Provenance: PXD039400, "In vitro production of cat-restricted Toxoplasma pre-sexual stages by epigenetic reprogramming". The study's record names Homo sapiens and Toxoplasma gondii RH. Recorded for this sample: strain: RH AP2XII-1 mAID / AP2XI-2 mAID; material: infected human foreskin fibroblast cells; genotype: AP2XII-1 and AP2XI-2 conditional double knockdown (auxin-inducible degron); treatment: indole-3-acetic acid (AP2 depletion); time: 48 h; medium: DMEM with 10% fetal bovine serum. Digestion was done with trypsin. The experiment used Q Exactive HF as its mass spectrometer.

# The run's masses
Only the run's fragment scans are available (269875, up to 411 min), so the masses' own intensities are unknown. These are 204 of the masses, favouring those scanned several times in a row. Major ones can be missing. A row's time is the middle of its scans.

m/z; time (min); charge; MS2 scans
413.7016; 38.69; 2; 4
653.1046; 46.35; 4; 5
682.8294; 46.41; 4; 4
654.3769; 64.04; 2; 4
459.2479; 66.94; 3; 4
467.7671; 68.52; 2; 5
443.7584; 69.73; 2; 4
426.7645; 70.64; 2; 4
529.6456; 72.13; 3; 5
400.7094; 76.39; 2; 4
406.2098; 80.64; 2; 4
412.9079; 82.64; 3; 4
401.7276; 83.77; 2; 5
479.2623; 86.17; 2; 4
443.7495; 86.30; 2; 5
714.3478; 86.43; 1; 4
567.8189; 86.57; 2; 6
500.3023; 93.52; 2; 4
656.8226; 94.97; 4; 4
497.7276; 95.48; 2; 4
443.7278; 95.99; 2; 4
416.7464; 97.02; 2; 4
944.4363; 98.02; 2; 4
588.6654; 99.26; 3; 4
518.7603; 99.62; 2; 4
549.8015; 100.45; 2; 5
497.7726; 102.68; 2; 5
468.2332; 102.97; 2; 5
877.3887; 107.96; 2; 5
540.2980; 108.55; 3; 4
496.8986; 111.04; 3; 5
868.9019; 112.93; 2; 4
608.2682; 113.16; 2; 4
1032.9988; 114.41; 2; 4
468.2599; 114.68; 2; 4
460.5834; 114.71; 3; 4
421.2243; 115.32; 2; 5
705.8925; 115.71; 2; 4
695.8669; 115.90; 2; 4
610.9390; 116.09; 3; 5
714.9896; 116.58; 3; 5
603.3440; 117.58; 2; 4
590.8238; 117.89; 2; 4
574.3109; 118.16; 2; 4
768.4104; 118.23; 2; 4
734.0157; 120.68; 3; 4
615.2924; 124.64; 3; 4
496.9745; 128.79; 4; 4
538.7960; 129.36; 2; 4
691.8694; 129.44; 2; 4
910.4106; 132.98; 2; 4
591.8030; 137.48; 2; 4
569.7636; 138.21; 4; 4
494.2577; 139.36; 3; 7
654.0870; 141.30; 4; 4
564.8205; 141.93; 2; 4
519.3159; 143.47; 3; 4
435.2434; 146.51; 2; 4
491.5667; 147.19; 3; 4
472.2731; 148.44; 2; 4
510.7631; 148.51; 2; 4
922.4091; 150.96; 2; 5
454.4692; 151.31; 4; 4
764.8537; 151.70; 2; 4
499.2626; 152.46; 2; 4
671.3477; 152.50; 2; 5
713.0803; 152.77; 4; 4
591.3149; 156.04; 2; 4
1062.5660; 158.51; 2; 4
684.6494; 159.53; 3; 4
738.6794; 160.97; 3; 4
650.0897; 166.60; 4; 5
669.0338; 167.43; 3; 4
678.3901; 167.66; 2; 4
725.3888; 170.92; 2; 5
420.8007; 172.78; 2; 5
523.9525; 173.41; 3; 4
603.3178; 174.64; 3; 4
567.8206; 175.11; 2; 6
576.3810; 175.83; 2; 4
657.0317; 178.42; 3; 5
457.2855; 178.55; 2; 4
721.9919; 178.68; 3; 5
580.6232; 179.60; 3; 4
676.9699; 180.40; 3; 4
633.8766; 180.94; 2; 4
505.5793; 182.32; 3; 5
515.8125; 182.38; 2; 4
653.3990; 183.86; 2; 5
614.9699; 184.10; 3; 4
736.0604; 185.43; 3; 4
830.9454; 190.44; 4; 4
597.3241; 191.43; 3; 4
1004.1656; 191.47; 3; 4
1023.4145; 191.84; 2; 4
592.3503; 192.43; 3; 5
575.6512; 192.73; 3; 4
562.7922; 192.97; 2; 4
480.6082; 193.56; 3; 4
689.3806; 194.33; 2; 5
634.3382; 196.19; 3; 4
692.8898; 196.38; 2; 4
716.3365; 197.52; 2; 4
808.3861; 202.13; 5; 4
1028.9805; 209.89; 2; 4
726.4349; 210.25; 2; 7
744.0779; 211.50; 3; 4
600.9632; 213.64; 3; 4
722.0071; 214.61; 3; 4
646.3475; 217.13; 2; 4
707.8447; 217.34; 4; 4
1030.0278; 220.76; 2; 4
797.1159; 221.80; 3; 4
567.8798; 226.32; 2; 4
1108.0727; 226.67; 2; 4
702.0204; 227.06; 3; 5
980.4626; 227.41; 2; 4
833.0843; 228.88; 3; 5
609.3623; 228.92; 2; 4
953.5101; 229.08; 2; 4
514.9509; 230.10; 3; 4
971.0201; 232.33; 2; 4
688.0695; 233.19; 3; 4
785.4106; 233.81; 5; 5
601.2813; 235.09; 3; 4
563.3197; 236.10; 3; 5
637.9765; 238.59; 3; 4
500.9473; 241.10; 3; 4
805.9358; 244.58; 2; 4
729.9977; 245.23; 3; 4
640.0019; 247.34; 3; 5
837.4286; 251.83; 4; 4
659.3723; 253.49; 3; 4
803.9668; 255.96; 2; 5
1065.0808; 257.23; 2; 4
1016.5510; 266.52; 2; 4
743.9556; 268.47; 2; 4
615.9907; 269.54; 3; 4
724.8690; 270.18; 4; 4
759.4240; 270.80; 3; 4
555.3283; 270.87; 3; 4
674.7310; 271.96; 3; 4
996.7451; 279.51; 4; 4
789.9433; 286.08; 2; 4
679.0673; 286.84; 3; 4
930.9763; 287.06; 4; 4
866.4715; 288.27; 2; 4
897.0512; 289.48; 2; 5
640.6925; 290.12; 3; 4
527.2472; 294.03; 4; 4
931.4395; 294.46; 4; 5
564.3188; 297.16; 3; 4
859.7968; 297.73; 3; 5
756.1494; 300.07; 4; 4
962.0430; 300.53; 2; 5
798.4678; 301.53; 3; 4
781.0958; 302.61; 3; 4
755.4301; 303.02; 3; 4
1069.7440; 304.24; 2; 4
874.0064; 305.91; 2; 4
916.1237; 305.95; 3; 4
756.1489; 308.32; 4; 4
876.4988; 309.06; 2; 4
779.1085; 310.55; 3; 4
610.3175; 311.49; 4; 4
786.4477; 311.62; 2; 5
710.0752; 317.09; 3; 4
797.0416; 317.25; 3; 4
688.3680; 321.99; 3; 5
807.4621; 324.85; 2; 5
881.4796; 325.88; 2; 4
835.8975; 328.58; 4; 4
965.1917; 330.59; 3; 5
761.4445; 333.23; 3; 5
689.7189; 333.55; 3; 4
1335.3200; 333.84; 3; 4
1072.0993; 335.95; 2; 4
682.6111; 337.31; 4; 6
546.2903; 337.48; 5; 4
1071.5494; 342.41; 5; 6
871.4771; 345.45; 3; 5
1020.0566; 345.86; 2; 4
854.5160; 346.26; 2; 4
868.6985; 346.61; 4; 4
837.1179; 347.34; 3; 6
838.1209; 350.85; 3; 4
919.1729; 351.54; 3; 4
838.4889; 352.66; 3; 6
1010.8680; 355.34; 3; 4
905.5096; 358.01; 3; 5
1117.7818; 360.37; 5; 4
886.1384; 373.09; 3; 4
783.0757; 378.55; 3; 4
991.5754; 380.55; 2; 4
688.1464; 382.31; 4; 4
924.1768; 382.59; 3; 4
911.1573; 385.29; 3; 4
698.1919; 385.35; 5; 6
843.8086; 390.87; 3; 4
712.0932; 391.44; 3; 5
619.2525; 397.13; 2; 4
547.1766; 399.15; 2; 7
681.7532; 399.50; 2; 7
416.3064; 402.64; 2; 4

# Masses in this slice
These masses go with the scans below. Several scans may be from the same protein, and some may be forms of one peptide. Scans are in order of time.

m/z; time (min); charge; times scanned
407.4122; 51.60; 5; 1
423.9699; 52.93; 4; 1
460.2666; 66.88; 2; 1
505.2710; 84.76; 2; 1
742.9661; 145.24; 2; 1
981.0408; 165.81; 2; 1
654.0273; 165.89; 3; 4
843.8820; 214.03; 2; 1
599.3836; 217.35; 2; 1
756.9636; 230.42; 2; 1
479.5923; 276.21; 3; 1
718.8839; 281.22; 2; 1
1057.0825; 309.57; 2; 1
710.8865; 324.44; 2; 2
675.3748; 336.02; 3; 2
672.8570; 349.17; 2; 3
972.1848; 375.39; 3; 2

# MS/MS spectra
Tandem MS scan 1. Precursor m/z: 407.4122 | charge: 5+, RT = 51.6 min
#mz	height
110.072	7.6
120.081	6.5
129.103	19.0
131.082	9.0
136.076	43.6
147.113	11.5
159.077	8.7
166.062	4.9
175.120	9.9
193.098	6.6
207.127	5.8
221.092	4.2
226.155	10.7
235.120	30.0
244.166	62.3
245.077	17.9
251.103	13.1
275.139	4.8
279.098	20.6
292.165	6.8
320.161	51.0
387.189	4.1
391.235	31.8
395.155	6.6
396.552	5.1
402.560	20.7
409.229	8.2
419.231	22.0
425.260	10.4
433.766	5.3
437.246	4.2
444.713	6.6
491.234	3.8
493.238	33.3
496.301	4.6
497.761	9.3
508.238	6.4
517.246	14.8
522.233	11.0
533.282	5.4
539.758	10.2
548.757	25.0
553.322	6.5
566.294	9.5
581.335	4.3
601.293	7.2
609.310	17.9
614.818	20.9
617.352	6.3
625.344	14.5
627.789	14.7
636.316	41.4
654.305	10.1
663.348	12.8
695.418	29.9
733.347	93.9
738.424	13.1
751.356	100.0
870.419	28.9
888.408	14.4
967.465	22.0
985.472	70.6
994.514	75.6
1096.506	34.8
Putative IDs:
1. VGYVVSAEPHPHC(cam)LKDPK (very likely, 90%)
Peaks accounted for: 110.07 is H immonium, 129.10 is a2, 136.08 is Y immonium, 147.11 is y1, 226.16 is y2-H2O, 244.17 is y2, 292.17 is a3, 320.16 is b3, 387.19 is int(VSAE), 391.24 is a4, 419.23 is b4, 497.76 is y8 2+, 508.24 is int(PHC(cam)L), 517.25 is int(C(cam)LKD), 566.29 is y9 2+, 614.82 is y10 2+, 751.36 is int(PHC(cam)LKD), 994.51 is y8

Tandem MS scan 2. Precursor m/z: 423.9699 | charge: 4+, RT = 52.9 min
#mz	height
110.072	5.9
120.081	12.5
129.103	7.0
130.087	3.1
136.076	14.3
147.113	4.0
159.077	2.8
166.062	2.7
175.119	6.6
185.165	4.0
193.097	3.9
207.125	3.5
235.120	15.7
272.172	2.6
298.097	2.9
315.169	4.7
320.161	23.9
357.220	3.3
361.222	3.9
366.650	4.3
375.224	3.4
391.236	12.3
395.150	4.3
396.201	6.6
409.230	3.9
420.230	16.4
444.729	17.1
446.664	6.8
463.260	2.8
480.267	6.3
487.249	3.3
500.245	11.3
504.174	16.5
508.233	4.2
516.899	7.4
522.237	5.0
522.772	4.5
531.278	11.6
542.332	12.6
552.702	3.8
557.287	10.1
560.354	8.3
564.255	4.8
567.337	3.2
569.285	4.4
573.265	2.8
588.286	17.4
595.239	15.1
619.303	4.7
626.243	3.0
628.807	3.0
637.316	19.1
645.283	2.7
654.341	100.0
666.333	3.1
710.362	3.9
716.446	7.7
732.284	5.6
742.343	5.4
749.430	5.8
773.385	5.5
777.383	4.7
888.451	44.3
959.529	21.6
Relative to scan 1, this peptide measures about 340.17 Da lighter. Recurring here: that scan's b3 and y1. Moved by the same mass, divided by the ion's charge: that scan's y8 to 654.34 (y5 here), y9 2+ to 396.20 (y6 2+ here), y10 2+ to 444.73 (y7 2+ here).
Putative IDs:
1. VGYVVSAEPHPHC(cam)LK (near certain, 99%)
Peaks accounted for: 110.07 is H immonium, 129.10 is a2, 130.09 is y1-NH3, 136.08 is Y immonium, 147.11 is y1, 159.08 is int(SA), 207.13 is int(PH-CO), 235.12 is int(PH), 298.10 is int(HC(cam)), 320.16 is b3, 395.15 is int(PHC(cam)), 396.20 is y6 2+, 420.23 is y3, 444.73 is y7 2+, 500.25 is y8-H2O 2+, 508.23 is int(PHC(cam)L), 557.29 is y4, 588.29 is y10 2+, 637.32 is b12 2+, 654.34 is y5, 742.34 is int(PHPHC(cam)L), 888.45 is y7

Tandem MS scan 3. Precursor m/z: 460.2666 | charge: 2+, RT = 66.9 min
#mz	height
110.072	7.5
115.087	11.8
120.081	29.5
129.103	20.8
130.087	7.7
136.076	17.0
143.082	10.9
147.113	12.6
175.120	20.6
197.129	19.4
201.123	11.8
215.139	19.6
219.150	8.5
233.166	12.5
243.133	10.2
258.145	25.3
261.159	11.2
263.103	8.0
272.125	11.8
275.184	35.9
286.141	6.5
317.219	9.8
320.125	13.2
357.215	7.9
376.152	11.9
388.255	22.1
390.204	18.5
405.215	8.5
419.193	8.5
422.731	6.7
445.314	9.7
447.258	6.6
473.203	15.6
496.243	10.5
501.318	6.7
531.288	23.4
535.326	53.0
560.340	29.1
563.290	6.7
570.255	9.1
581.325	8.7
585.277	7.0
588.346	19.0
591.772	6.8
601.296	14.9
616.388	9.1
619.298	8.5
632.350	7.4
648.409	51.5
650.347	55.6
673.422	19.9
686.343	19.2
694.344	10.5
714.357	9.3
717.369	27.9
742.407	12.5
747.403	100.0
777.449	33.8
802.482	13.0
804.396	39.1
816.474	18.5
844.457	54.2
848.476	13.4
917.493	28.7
Putative IDs:
1. AAEIFLQK (near certain, 99%)
Peaks accounted for: 115.09 is a2, 120.08 is F immonium, 129.10 is y1-H2O, 130.09 is y1-NH3, 143.08 is b2, 147.11 is y1, 258.15 is y2-NH3, 272.13 is b3, 388.26 is y3, 390.20 is int(EIF), 535.33 is y4, 648.41 is y5, 777.45 is y6

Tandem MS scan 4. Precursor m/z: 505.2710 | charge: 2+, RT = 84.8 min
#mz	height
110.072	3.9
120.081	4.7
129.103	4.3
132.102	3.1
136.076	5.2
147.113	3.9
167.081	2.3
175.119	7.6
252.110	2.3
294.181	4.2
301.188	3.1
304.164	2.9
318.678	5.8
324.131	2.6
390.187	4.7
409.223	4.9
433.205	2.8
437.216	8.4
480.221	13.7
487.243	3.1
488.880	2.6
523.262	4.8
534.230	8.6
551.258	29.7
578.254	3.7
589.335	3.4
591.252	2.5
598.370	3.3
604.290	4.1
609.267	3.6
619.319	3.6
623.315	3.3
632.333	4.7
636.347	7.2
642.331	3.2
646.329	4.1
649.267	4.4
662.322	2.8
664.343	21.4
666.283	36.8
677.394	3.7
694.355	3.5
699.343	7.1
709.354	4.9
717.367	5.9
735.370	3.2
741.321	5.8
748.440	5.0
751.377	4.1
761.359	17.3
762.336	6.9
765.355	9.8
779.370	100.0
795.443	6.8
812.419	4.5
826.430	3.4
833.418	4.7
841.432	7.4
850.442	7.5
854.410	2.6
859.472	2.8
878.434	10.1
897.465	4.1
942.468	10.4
Putative IDs: unidentified

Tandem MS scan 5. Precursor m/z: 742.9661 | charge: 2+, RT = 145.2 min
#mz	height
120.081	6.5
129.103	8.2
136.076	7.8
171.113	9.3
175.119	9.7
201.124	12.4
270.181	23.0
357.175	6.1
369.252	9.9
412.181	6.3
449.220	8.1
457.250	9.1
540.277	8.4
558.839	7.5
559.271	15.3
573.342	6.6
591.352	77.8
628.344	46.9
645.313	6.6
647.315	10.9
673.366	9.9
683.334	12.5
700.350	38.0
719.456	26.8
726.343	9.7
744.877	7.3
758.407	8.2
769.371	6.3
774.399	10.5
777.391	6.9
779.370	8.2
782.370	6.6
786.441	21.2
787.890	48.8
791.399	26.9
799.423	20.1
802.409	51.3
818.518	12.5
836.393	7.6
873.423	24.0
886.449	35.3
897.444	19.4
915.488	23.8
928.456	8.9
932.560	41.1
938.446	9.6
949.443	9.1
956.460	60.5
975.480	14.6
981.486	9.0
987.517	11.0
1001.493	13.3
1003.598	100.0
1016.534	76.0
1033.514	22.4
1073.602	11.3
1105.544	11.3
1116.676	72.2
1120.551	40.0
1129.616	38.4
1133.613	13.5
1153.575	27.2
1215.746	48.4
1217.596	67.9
Putative IDs:
1. AVVVLANVKPFTVK (near certain, 99%)
Peaks accounted for: 120.08 is F immonium, 129.10 is y1-H2O, 171.11 is b2, 270.18 is b3, 369.25 is b4, 558.84 is y10 2+, 573.34 is y5-H2O, 591.35 is y5, 719.46 is y6, 818.52 is y7, 932.56 is y8, 1003.60 is y9, 1116.68 is y10, 1215.75 is y11
Probably co-isolated: IPENAKPPYPSFSVGWQGPR [z=3] - 175.12 is y1, 457.25 is y4, 700.35 is y6, 799.42 is y7, 1120.55 is y10

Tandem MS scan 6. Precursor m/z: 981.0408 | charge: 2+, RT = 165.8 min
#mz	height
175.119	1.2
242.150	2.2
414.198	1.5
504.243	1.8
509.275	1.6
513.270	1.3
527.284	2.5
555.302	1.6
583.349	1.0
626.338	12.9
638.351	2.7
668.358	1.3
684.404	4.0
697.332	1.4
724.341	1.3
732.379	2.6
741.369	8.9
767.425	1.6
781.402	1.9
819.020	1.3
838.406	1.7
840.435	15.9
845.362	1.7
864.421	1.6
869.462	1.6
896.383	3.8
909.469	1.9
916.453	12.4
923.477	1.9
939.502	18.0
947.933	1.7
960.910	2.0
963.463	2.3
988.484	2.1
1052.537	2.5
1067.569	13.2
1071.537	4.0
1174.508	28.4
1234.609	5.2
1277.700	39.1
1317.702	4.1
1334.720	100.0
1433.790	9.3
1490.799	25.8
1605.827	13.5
Putative IDs:
1. AVALDGVGPLQVVDASGHVR at M+1 (near certain, 99%)
Peaks accounted for: 175.12 is y1, 242.15 is b3, 509.28 is b6-H2O, 527.28 is b6, 555.30 is y5, 626.34 is y6, 724.34 is y7-NH3, 741.37 is y7, 840.44 is y8, 939.50 is y9, 1067.57 is y10, 1277.70 is y12, 1317.70 is b14-NH3, 1433.79 is y14, 1490.80 is y15, 1605.83 is y16

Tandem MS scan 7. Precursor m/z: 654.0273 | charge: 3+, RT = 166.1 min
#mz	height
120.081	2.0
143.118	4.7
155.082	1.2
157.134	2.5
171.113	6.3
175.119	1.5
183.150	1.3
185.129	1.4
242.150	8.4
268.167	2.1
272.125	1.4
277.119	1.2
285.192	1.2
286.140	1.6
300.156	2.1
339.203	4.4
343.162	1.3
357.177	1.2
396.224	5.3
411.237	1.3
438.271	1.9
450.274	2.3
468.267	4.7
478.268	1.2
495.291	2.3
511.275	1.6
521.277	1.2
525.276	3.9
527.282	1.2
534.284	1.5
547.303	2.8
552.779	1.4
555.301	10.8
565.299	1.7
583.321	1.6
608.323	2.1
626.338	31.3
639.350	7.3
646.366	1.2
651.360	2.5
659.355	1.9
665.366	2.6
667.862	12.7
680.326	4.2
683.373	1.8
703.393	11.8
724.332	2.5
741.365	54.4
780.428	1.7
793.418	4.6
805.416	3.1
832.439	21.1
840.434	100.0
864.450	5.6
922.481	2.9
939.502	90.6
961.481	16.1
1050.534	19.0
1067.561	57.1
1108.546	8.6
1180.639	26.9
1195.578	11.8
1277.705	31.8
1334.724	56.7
Putative IDs:
1. AVALDGVGPLQVVDASGHVR (near certain, 99%)
Peaks accounted for: 143.12 is a2, 155.08 is int(GP), 157.13 is int(AL-CO), 171.11 is b2, 175.12 is y1, 185.13 is int(AL), 242.15 is b3, 268.17 is int(GPL), 272.13 is int(DGV), 286.14 is int(LDG), 300.16 is int(ALD), 339.20 is int(PLQ), 357.18 is int(ALDG), 396.22 is int(GPLQ), 438.27 is int(PLQV), 468.27 is y4, 525.28 is y10-H2O 2+, 527.28 is b6, 534.28 is y10 2+, 555.30 is y5, 608.32 is y6-H2O, 626.34 is y6, 639.35 is y12 2+, 659.36 is y13-NH3 2+, 665.37 is b8-H2O, 667.86 is y13 2+, 683.37 is b8, 724.33 is y7-NH3, 741.37 is y7, 780.43 is b9, 840.43 is y8, 922.48 is y9-NH3, 939.50 is y9, 1050.53 is y10-NH3, 1067.56 is y10, 1180.64 is y11, 1277.71 is y12, 1334.72 is b14

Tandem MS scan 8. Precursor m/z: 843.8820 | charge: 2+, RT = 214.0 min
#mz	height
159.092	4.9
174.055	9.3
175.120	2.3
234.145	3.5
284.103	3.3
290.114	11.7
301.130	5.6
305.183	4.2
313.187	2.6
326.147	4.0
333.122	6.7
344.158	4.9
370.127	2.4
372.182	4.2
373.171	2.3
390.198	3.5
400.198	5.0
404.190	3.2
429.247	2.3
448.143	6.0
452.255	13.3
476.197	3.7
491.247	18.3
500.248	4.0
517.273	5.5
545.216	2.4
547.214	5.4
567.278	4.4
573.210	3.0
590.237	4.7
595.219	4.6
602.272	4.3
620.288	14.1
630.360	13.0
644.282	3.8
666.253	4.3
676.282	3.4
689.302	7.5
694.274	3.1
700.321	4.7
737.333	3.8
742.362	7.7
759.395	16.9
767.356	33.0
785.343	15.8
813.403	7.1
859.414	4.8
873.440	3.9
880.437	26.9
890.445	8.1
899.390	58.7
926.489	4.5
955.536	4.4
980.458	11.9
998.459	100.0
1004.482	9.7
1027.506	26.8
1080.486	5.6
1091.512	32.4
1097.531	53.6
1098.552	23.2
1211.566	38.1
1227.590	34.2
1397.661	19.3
Putative IDs: no reliable match
Several fragments fit a peptide of similar m/z: AANSLEAFIFETQDK [z=2] - 344.16 is b4, 390.20 is y3, 491.25 is y4, 620.29 is y5, 767.36 is y6, 880.44 is y7, 1027.51 is y8, 1098.55 is y9, 1227.59 is y10

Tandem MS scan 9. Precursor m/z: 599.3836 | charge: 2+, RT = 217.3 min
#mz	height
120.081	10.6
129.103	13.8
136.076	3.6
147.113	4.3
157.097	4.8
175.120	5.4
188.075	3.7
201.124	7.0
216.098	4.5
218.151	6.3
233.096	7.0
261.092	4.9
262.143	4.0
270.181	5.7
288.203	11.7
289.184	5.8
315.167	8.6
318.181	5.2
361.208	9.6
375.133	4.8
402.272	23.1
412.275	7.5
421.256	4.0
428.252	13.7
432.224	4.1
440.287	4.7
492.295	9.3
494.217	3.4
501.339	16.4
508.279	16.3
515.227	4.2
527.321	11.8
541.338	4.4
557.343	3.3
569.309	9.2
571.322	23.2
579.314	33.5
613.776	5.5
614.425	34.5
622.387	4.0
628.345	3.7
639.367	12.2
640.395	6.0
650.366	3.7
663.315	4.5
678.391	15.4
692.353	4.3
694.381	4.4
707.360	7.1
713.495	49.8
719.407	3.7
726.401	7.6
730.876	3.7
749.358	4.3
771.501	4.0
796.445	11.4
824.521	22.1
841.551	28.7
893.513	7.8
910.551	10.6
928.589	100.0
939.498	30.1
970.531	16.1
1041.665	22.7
Putative IDs:
1. GVLSQVLVLAAK (near certain, 99%)
Peaks accounted for: 129.10 is a2, 147.11 is y1, 157.10 is b2, 201.12 is y2-NH3, 216.10 is int(SQ), 218.15 is y2, 270.18 is b3, 289.18 is y3, 315.17 is int(SQV), 402.27 is y4, 428.25 is int(VLSQ), 440.29 is int(QVLV), 501.34 is y5, 614.43 is y6, 713.50 is y7, 824.52 is y8-NH3, 841.55 is y8, 928.59 is y9, 1041.67 is y10

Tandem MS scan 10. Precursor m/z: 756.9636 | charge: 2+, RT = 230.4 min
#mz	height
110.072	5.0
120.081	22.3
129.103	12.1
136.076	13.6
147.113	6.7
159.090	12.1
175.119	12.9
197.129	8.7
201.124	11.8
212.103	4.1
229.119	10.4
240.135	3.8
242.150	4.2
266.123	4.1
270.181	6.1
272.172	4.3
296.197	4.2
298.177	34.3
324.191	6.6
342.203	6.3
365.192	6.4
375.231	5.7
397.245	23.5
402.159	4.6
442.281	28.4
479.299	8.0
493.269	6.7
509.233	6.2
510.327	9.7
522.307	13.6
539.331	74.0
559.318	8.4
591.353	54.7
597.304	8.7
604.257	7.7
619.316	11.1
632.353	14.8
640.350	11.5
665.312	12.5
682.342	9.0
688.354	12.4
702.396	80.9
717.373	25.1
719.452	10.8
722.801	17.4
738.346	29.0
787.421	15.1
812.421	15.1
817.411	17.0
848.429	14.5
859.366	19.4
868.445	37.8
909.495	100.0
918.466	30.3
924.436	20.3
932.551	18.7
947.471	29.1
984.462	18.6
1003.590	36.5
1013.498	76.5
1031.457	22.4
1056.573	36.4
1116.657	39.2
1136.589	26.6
Compared with scan 5, this peptide measures about 28.00 Da heavier. The peaks in common include scan 5's y5, y6, y8, y9 and y10. Shifted by that mass: that scan's b3 to 298.18, b4 to 397.25.
Putative IDs:
1. (fo)-AVVVLANVKPFTVK (likely, 70%)
Peaks accounted for: 120.08 is F immonium, 129.10 is y1-H2O, 147.11 is y1, 270.18 is a3, 298.18 is b3, 397.25 is b4, 510.33 is b5, 591.35 is y5, 719.45 is y6, 932.55 is y8, 1003.59 is y9, 1116.66 is y10

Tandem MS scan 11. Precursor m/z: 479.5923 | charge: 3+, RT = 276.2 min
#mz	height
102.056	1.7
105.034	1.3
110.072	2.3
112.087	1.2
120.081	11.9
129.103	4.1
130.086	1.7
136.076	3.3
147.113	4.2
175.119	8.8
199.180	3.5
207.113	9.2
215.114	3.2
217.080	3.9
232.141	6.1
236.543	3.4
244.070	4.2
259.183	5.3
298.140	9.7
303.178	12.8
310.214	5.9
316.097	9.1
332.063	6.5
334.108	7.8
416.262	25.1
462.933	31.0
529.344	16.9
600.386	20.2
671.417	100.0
Putative IDs:
1. SFEGM(ox)VVAALLAGR (near certain, 99%)
Peaks accounted for: 102.06 is E immonium, 112.09 is R-NH3 immonium, 120.08 is F immonium, 175.12 is y1, 207.11 is a2, 215.11 is y2-NH3, 232.14 is y2, 303.18 is y3, 316.10 is int(EGM(ox)-H2O), 334.11 is int(EGM(ox)), 416.26 is y4, 529.34 is y5, 600.39 is y6, 671.42 is y7

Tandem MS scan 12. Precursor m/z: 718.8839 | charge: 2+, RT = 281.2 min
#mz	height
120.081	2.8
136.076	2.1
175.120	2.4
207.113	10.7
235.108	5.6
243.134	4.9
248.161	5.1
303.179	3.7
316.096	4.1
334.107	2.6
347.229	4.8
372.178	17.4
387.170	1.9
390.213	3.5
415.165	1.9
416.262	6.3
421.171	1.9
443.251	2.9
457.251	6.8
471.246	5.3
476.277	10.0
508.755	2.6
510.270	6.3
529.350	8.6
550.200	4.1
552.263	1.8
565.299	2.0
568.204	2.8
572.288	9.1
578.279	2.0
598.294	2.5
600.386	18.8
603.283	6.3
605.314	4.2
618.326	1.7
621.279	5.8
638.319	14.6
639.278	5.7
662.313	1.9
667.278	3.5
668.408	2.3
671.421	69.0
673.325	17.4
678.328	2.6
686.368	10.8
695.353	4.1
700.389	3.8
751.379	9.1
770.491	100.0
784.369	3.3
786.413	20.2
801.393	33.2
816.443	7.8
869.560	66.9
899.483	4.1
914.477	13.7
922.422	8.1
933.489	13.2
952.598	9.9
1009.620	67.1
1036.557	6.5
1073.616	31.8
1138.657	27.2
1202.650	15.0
Same neutral mass as scan 11, in a different charge state, but 5 min later. Shared peaks include scan 11's y1, y3, y4, y5, y6 and y7.
Putative IDs:
1. SFEGM(ox)VVAALLAGR (near certain, 99%)
Peaks accounted for: 120.08 is F immonium, 175.12 is y1, 207.11 is a2, 235.11 is b2, 303.18 is y3, 316.10 is int(EGM(ox)-H2O), 334.11 is int(EGM(ox)), 416.26 is y4, 421.17 is b4, 529.35 is y5, 550.20 is b5-H2O, 568.20 is b5, 600.39 is y6, 603.28 is b6-CH4SO, 639.28 is a6, 667.28 is b6, 671.42 is y7, 770.49 is y8, 869.56 is y9, 952.60 is y10-CH4SO, 1009.62 is y11-CH4SO, 1073.62 is y11, 1138.66 is y12-CH4SO, 1202.65 is y12

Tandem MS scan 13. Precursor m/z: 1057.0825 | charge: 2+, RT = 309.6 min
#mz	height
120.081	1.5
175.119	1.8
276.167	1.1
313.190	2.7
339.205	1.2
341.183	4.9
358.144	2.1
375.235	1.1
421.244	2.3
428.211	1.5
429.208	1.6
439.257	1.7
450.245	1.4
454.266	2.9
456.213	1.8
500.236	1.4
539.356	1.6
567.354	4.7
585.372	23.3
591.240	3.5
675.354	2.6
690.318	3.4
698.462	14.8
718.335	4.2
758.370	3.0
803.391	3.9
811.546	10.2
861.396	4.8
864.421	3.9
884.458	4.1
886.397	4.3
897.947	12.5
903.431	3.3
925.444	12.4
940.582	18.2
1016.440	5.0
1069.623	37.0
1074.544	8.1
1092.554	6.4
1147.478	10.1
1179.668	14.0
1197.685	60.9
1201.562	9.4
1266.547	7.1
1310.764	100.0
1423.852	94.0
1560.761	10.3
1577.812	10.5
Putative IDs:
1. DFSPSGVILQEEILPLVTR (near certain, 99%)
Peaks accounted for: 120.08 is F immonium, 175.12 is y1, 276.17 is y2, 341.18 is int(PSGV), 375.24 is y3, 454.27 is int(PSGVI), 500.24 is int(LQEE), 567.35 is int(PSGVIL), 585.37 is y5, 591.24 is b6, 690.32 is b7, 698.46 is y6, 803.39 is b8, 811.55 is y7, 940.58 is y8, 1069.62 is y9, 1179.67 is y10-H2O, 1197.69 is y10, 1310.76 is y11, 1423.85 is y12

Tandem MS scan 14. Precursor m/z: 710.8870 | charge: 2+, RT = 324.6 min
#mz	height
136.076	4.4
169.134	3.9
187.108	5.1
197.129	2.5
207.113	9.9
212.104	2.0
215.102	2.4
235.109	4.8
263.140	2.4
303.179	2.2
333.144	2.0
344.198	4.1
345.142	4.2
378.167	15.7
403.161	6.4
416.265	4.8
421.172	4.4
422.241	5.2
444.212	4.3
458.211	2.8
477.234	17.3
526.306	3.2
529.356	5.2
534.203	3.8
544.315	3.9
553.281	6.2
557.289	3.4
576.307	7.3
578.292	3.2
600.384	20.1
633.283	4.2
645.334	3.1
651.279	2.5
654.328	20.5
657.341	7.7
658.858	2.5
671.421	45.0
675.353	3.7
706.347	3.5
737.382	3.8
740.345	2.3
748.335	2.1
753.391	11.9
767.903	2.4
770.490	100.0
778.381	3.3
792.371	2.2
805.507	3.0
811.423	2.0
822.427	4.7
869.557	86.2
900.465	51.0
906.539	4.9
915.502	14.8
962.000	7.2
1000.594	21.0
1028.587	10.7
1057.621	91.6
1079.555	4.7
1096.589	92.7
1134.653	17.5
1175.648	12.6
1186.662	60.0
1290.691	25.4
Against scan 12, the neutral mass is about 15.99 Da lighter. The peaks in common include that scan's b2, b4, y3, y4, y6, y7, y8 and y9. Shifted by that mass: scan 12's b6 to 651.28, y11 to 1057.62, y12 to 1186.66.
Putative IDs:
1. SFEGMVVAALLAGR (near certain, 99%)
Peaks accounted for: 207.11 is a2, 235.11 is b2, 303.18 is y3, 403.16 is b4-H2O, 416.27 is y4, 421.17 is b4, 534.20 is b5-H2O, 600.38 is y6, 651.28 is b6, 658.86 is y13-NH3 2+, 671.42 is y7, 770.49 is y8, 869.56 is y9, 1000.59 is y10, 1057.62 is y11, 1186.66 is y12
Probably co-isolated: DVYVVTDQIPVFVTMFQK [z=3] - 215.10 is b2, 378.17 is b3, 422.24 is y3, 477.23 is b4, 553.28 is y4, 576.31 is b5, 654.33 is y5, 900.47 is y7, 1096.59 is y9

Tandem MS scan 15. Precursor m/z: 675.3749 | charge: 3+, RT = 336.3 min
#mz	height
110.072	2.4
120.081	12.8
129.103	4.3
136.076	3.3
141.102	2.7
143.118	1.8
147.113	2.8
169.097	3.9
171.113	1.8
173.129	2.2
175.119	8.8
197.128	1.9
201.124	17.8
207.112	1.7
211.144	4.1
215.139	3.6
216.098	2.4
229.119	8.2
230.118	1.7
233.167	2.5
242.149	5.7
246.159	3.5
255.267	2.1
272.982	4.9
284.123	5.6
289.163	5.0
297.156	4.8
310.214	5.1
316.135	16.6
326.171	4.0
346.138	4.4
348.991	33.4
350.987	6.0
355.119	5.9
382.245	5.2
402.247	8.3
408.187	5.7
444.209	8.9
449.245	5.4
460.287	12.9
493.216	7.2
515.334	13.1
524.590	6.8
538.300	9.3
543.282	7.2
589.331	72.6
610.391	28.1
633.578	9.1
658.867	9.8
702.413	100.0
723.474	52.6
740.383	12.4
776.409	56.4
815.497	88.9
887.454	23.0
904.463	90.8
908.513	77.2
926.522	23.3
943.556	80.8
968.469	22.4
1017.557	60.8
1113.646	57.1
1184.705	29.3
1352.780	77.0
Putative IDs:
1. DLSGAVEPAAGLQLLETLAR (near certain, 99%)
Peaks accounted for: 141.10 is int(PA-CO), 143.12 is int(AV-CO), 169.10 is int(PA), 171.11 is int(AV), 175.12 is y1, 197.13 is int(TL-H2O), 201.12 is a2, 215.14 is int(TL), 216.10 is int(SGA), 229.12 is b2, 242.15 is int(LQ), 246.16 is y2, 297.16 is int(PAAG), 326.17 is int(VEP), 444.21 is b5, 460.29 is y4, 538.30 is int(PAAGLQ), 543.28 is b6, 589.33 is y5, 702.41 is y6, 815.50 is y7, 926.52 is y8-NH3, 943.56 is y8, 968.47 is b11, 1184.71 is y11, 1352.78 is y13
Probably co-isolated: TKAPLVLIAEDFGPEVLQTC(cam)IINR [z=4] - 289.16 is y2, 402.25 is y3, 610.39 is b6, 723.47 is b7, 776.41 is y6, 904.46 is y7, 1017.56 is y8

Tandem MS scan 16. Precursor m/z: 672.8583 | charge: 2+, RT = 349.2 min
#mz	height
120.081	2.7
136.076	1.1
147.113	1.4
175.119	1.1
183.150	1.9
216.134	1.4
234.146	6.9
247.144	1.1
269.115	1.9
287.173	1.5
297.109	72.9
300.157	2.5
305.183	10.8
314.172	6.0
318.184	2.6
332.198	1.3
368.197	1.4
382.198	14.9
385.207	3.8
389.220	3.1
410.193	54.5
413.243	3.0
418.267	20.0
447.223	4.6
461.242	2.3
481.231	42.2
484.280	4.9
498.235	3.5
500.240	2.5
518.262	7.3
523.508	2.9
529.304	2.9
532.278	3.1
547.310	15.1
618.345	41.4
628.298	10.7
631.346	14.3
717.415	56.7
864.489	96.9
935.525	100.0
Putative IDs: no peptide assigned

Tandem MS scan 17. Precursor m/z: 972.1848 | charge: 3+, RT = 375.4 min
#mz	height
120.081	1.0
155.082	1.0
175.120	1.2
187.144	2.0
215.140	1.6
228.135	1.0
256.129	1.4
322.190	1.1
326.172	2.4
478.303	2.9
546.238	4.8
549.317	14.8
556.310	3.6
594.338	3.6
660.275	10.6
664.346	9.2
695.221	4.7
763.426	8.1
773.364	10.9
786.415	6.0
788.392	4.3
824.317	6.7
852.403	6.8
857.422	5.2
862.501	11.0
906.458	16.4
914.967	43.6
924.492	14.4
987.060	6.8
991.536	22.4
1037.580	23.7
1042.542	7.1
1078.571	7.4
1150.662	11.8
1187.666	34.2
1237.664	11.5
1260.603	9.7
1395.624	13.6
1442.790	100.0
Putative IDs:
1. TLADLSPWFDNLVPGTPVEVGDILFAK (very likely, 90%)
Peaks accounted for: 120.08 is F immonium, 155.08 is int(PG), 187.14 is a2, 215.14 is b2, 228.14 is int(NL), 256.13 is int(PGT), 326.17 is int(PVE), 478.30 is y4, 546.24 is int(PWFD), 594.34 is y11 2+, 660.28 is int(PWFDN), 763.43 is y7, 773.36 is int(PWFDNL), 862.50 is y8, 991.54 is y9, 1187.67 is y11, 1260.60 is b11, 1442.79 is y14

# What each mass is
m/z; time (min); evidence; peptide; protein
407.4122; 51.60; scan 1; VGYVVSAEPHPHC(cam)LKDPK; methionine--tRNA ligase (A0A7J6KBX0)
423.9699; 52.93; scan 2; VGYVVSAEPHPHC(cam)LK; methionine--tRNA ligase (A0A7J6KBX0)
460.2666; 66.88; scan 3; AAEIFLQK; methionine--tRNA ligase (A0A7J6KBX0)
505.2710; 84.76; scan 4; no label; -
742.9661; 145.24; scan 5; AVVVLANVKPFTVK; methionine--tRNA ligase (A0A7J6KBX0)
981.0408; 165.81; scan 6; AVALDGVGPLQVVDASGHVR at M+1; methionine--tRNA ligase (A0A7J6KBX0)
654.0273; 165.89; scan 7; AVALDGVGPLQVVDASGHVR; methionine--tRNA ligase (A0A7J6KBX0)
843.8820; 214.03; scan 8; no label; -
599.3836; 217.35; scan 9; GVLSQVLVLAAK; methionine--tRNA ligase (A0A7J6KBX0)
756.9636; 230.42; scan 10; (fo)-AVVVLANVKPFTVK (uncertain); methionine--tRNA ligase (A0A7J6KBX0), if the peptide is right
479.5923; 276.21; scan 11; SFEGM(ox)VVAALLAGR; TPBG
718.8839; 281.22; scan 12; SFEGM(ox)VVAALLAGR; TPBG
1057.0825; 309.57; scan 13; DFSPSGVILQEEILPLVTR; ATP-dependent Clp protease proteolytic subunit,related protein (V4ZKD9)
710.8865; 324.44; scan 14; SFEGMVVAALLAGR; TPBG
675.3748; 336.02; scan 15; DLSGAVEPAAGLQLLETLAR; ATP-dependent Clp protease proteolytic subunit,related protein (V4ZKD9)
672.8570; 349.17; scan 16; no label; -
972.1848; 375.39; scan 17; TLADLSPWFDNLVPGTPVEVGDILFAK; methionine--tRNA ligase (A0A7J6KBX0)

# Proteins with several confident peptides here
- Scans 1, 2, 3, 5, 6, 7, 9 and 17: 7 peptides of methionine--tRNA ligase (TGRH88_014140, A0A7J6KBX0, Toxoplasma gondii). These scans cover residues 746-772, 778-785, 790-807, 847-872 and 936-955 of its 976 residues. Scan 10 may belong here too.
- Scans 13 and 15: 2 peptides of ATP-dependent Clp protease proteolytic subunit,related protein (TGVEG_227990, V4ZKD9, Toxoplasma gondii). These scans cover residues 538-557 and 734-752 of its 900 residues.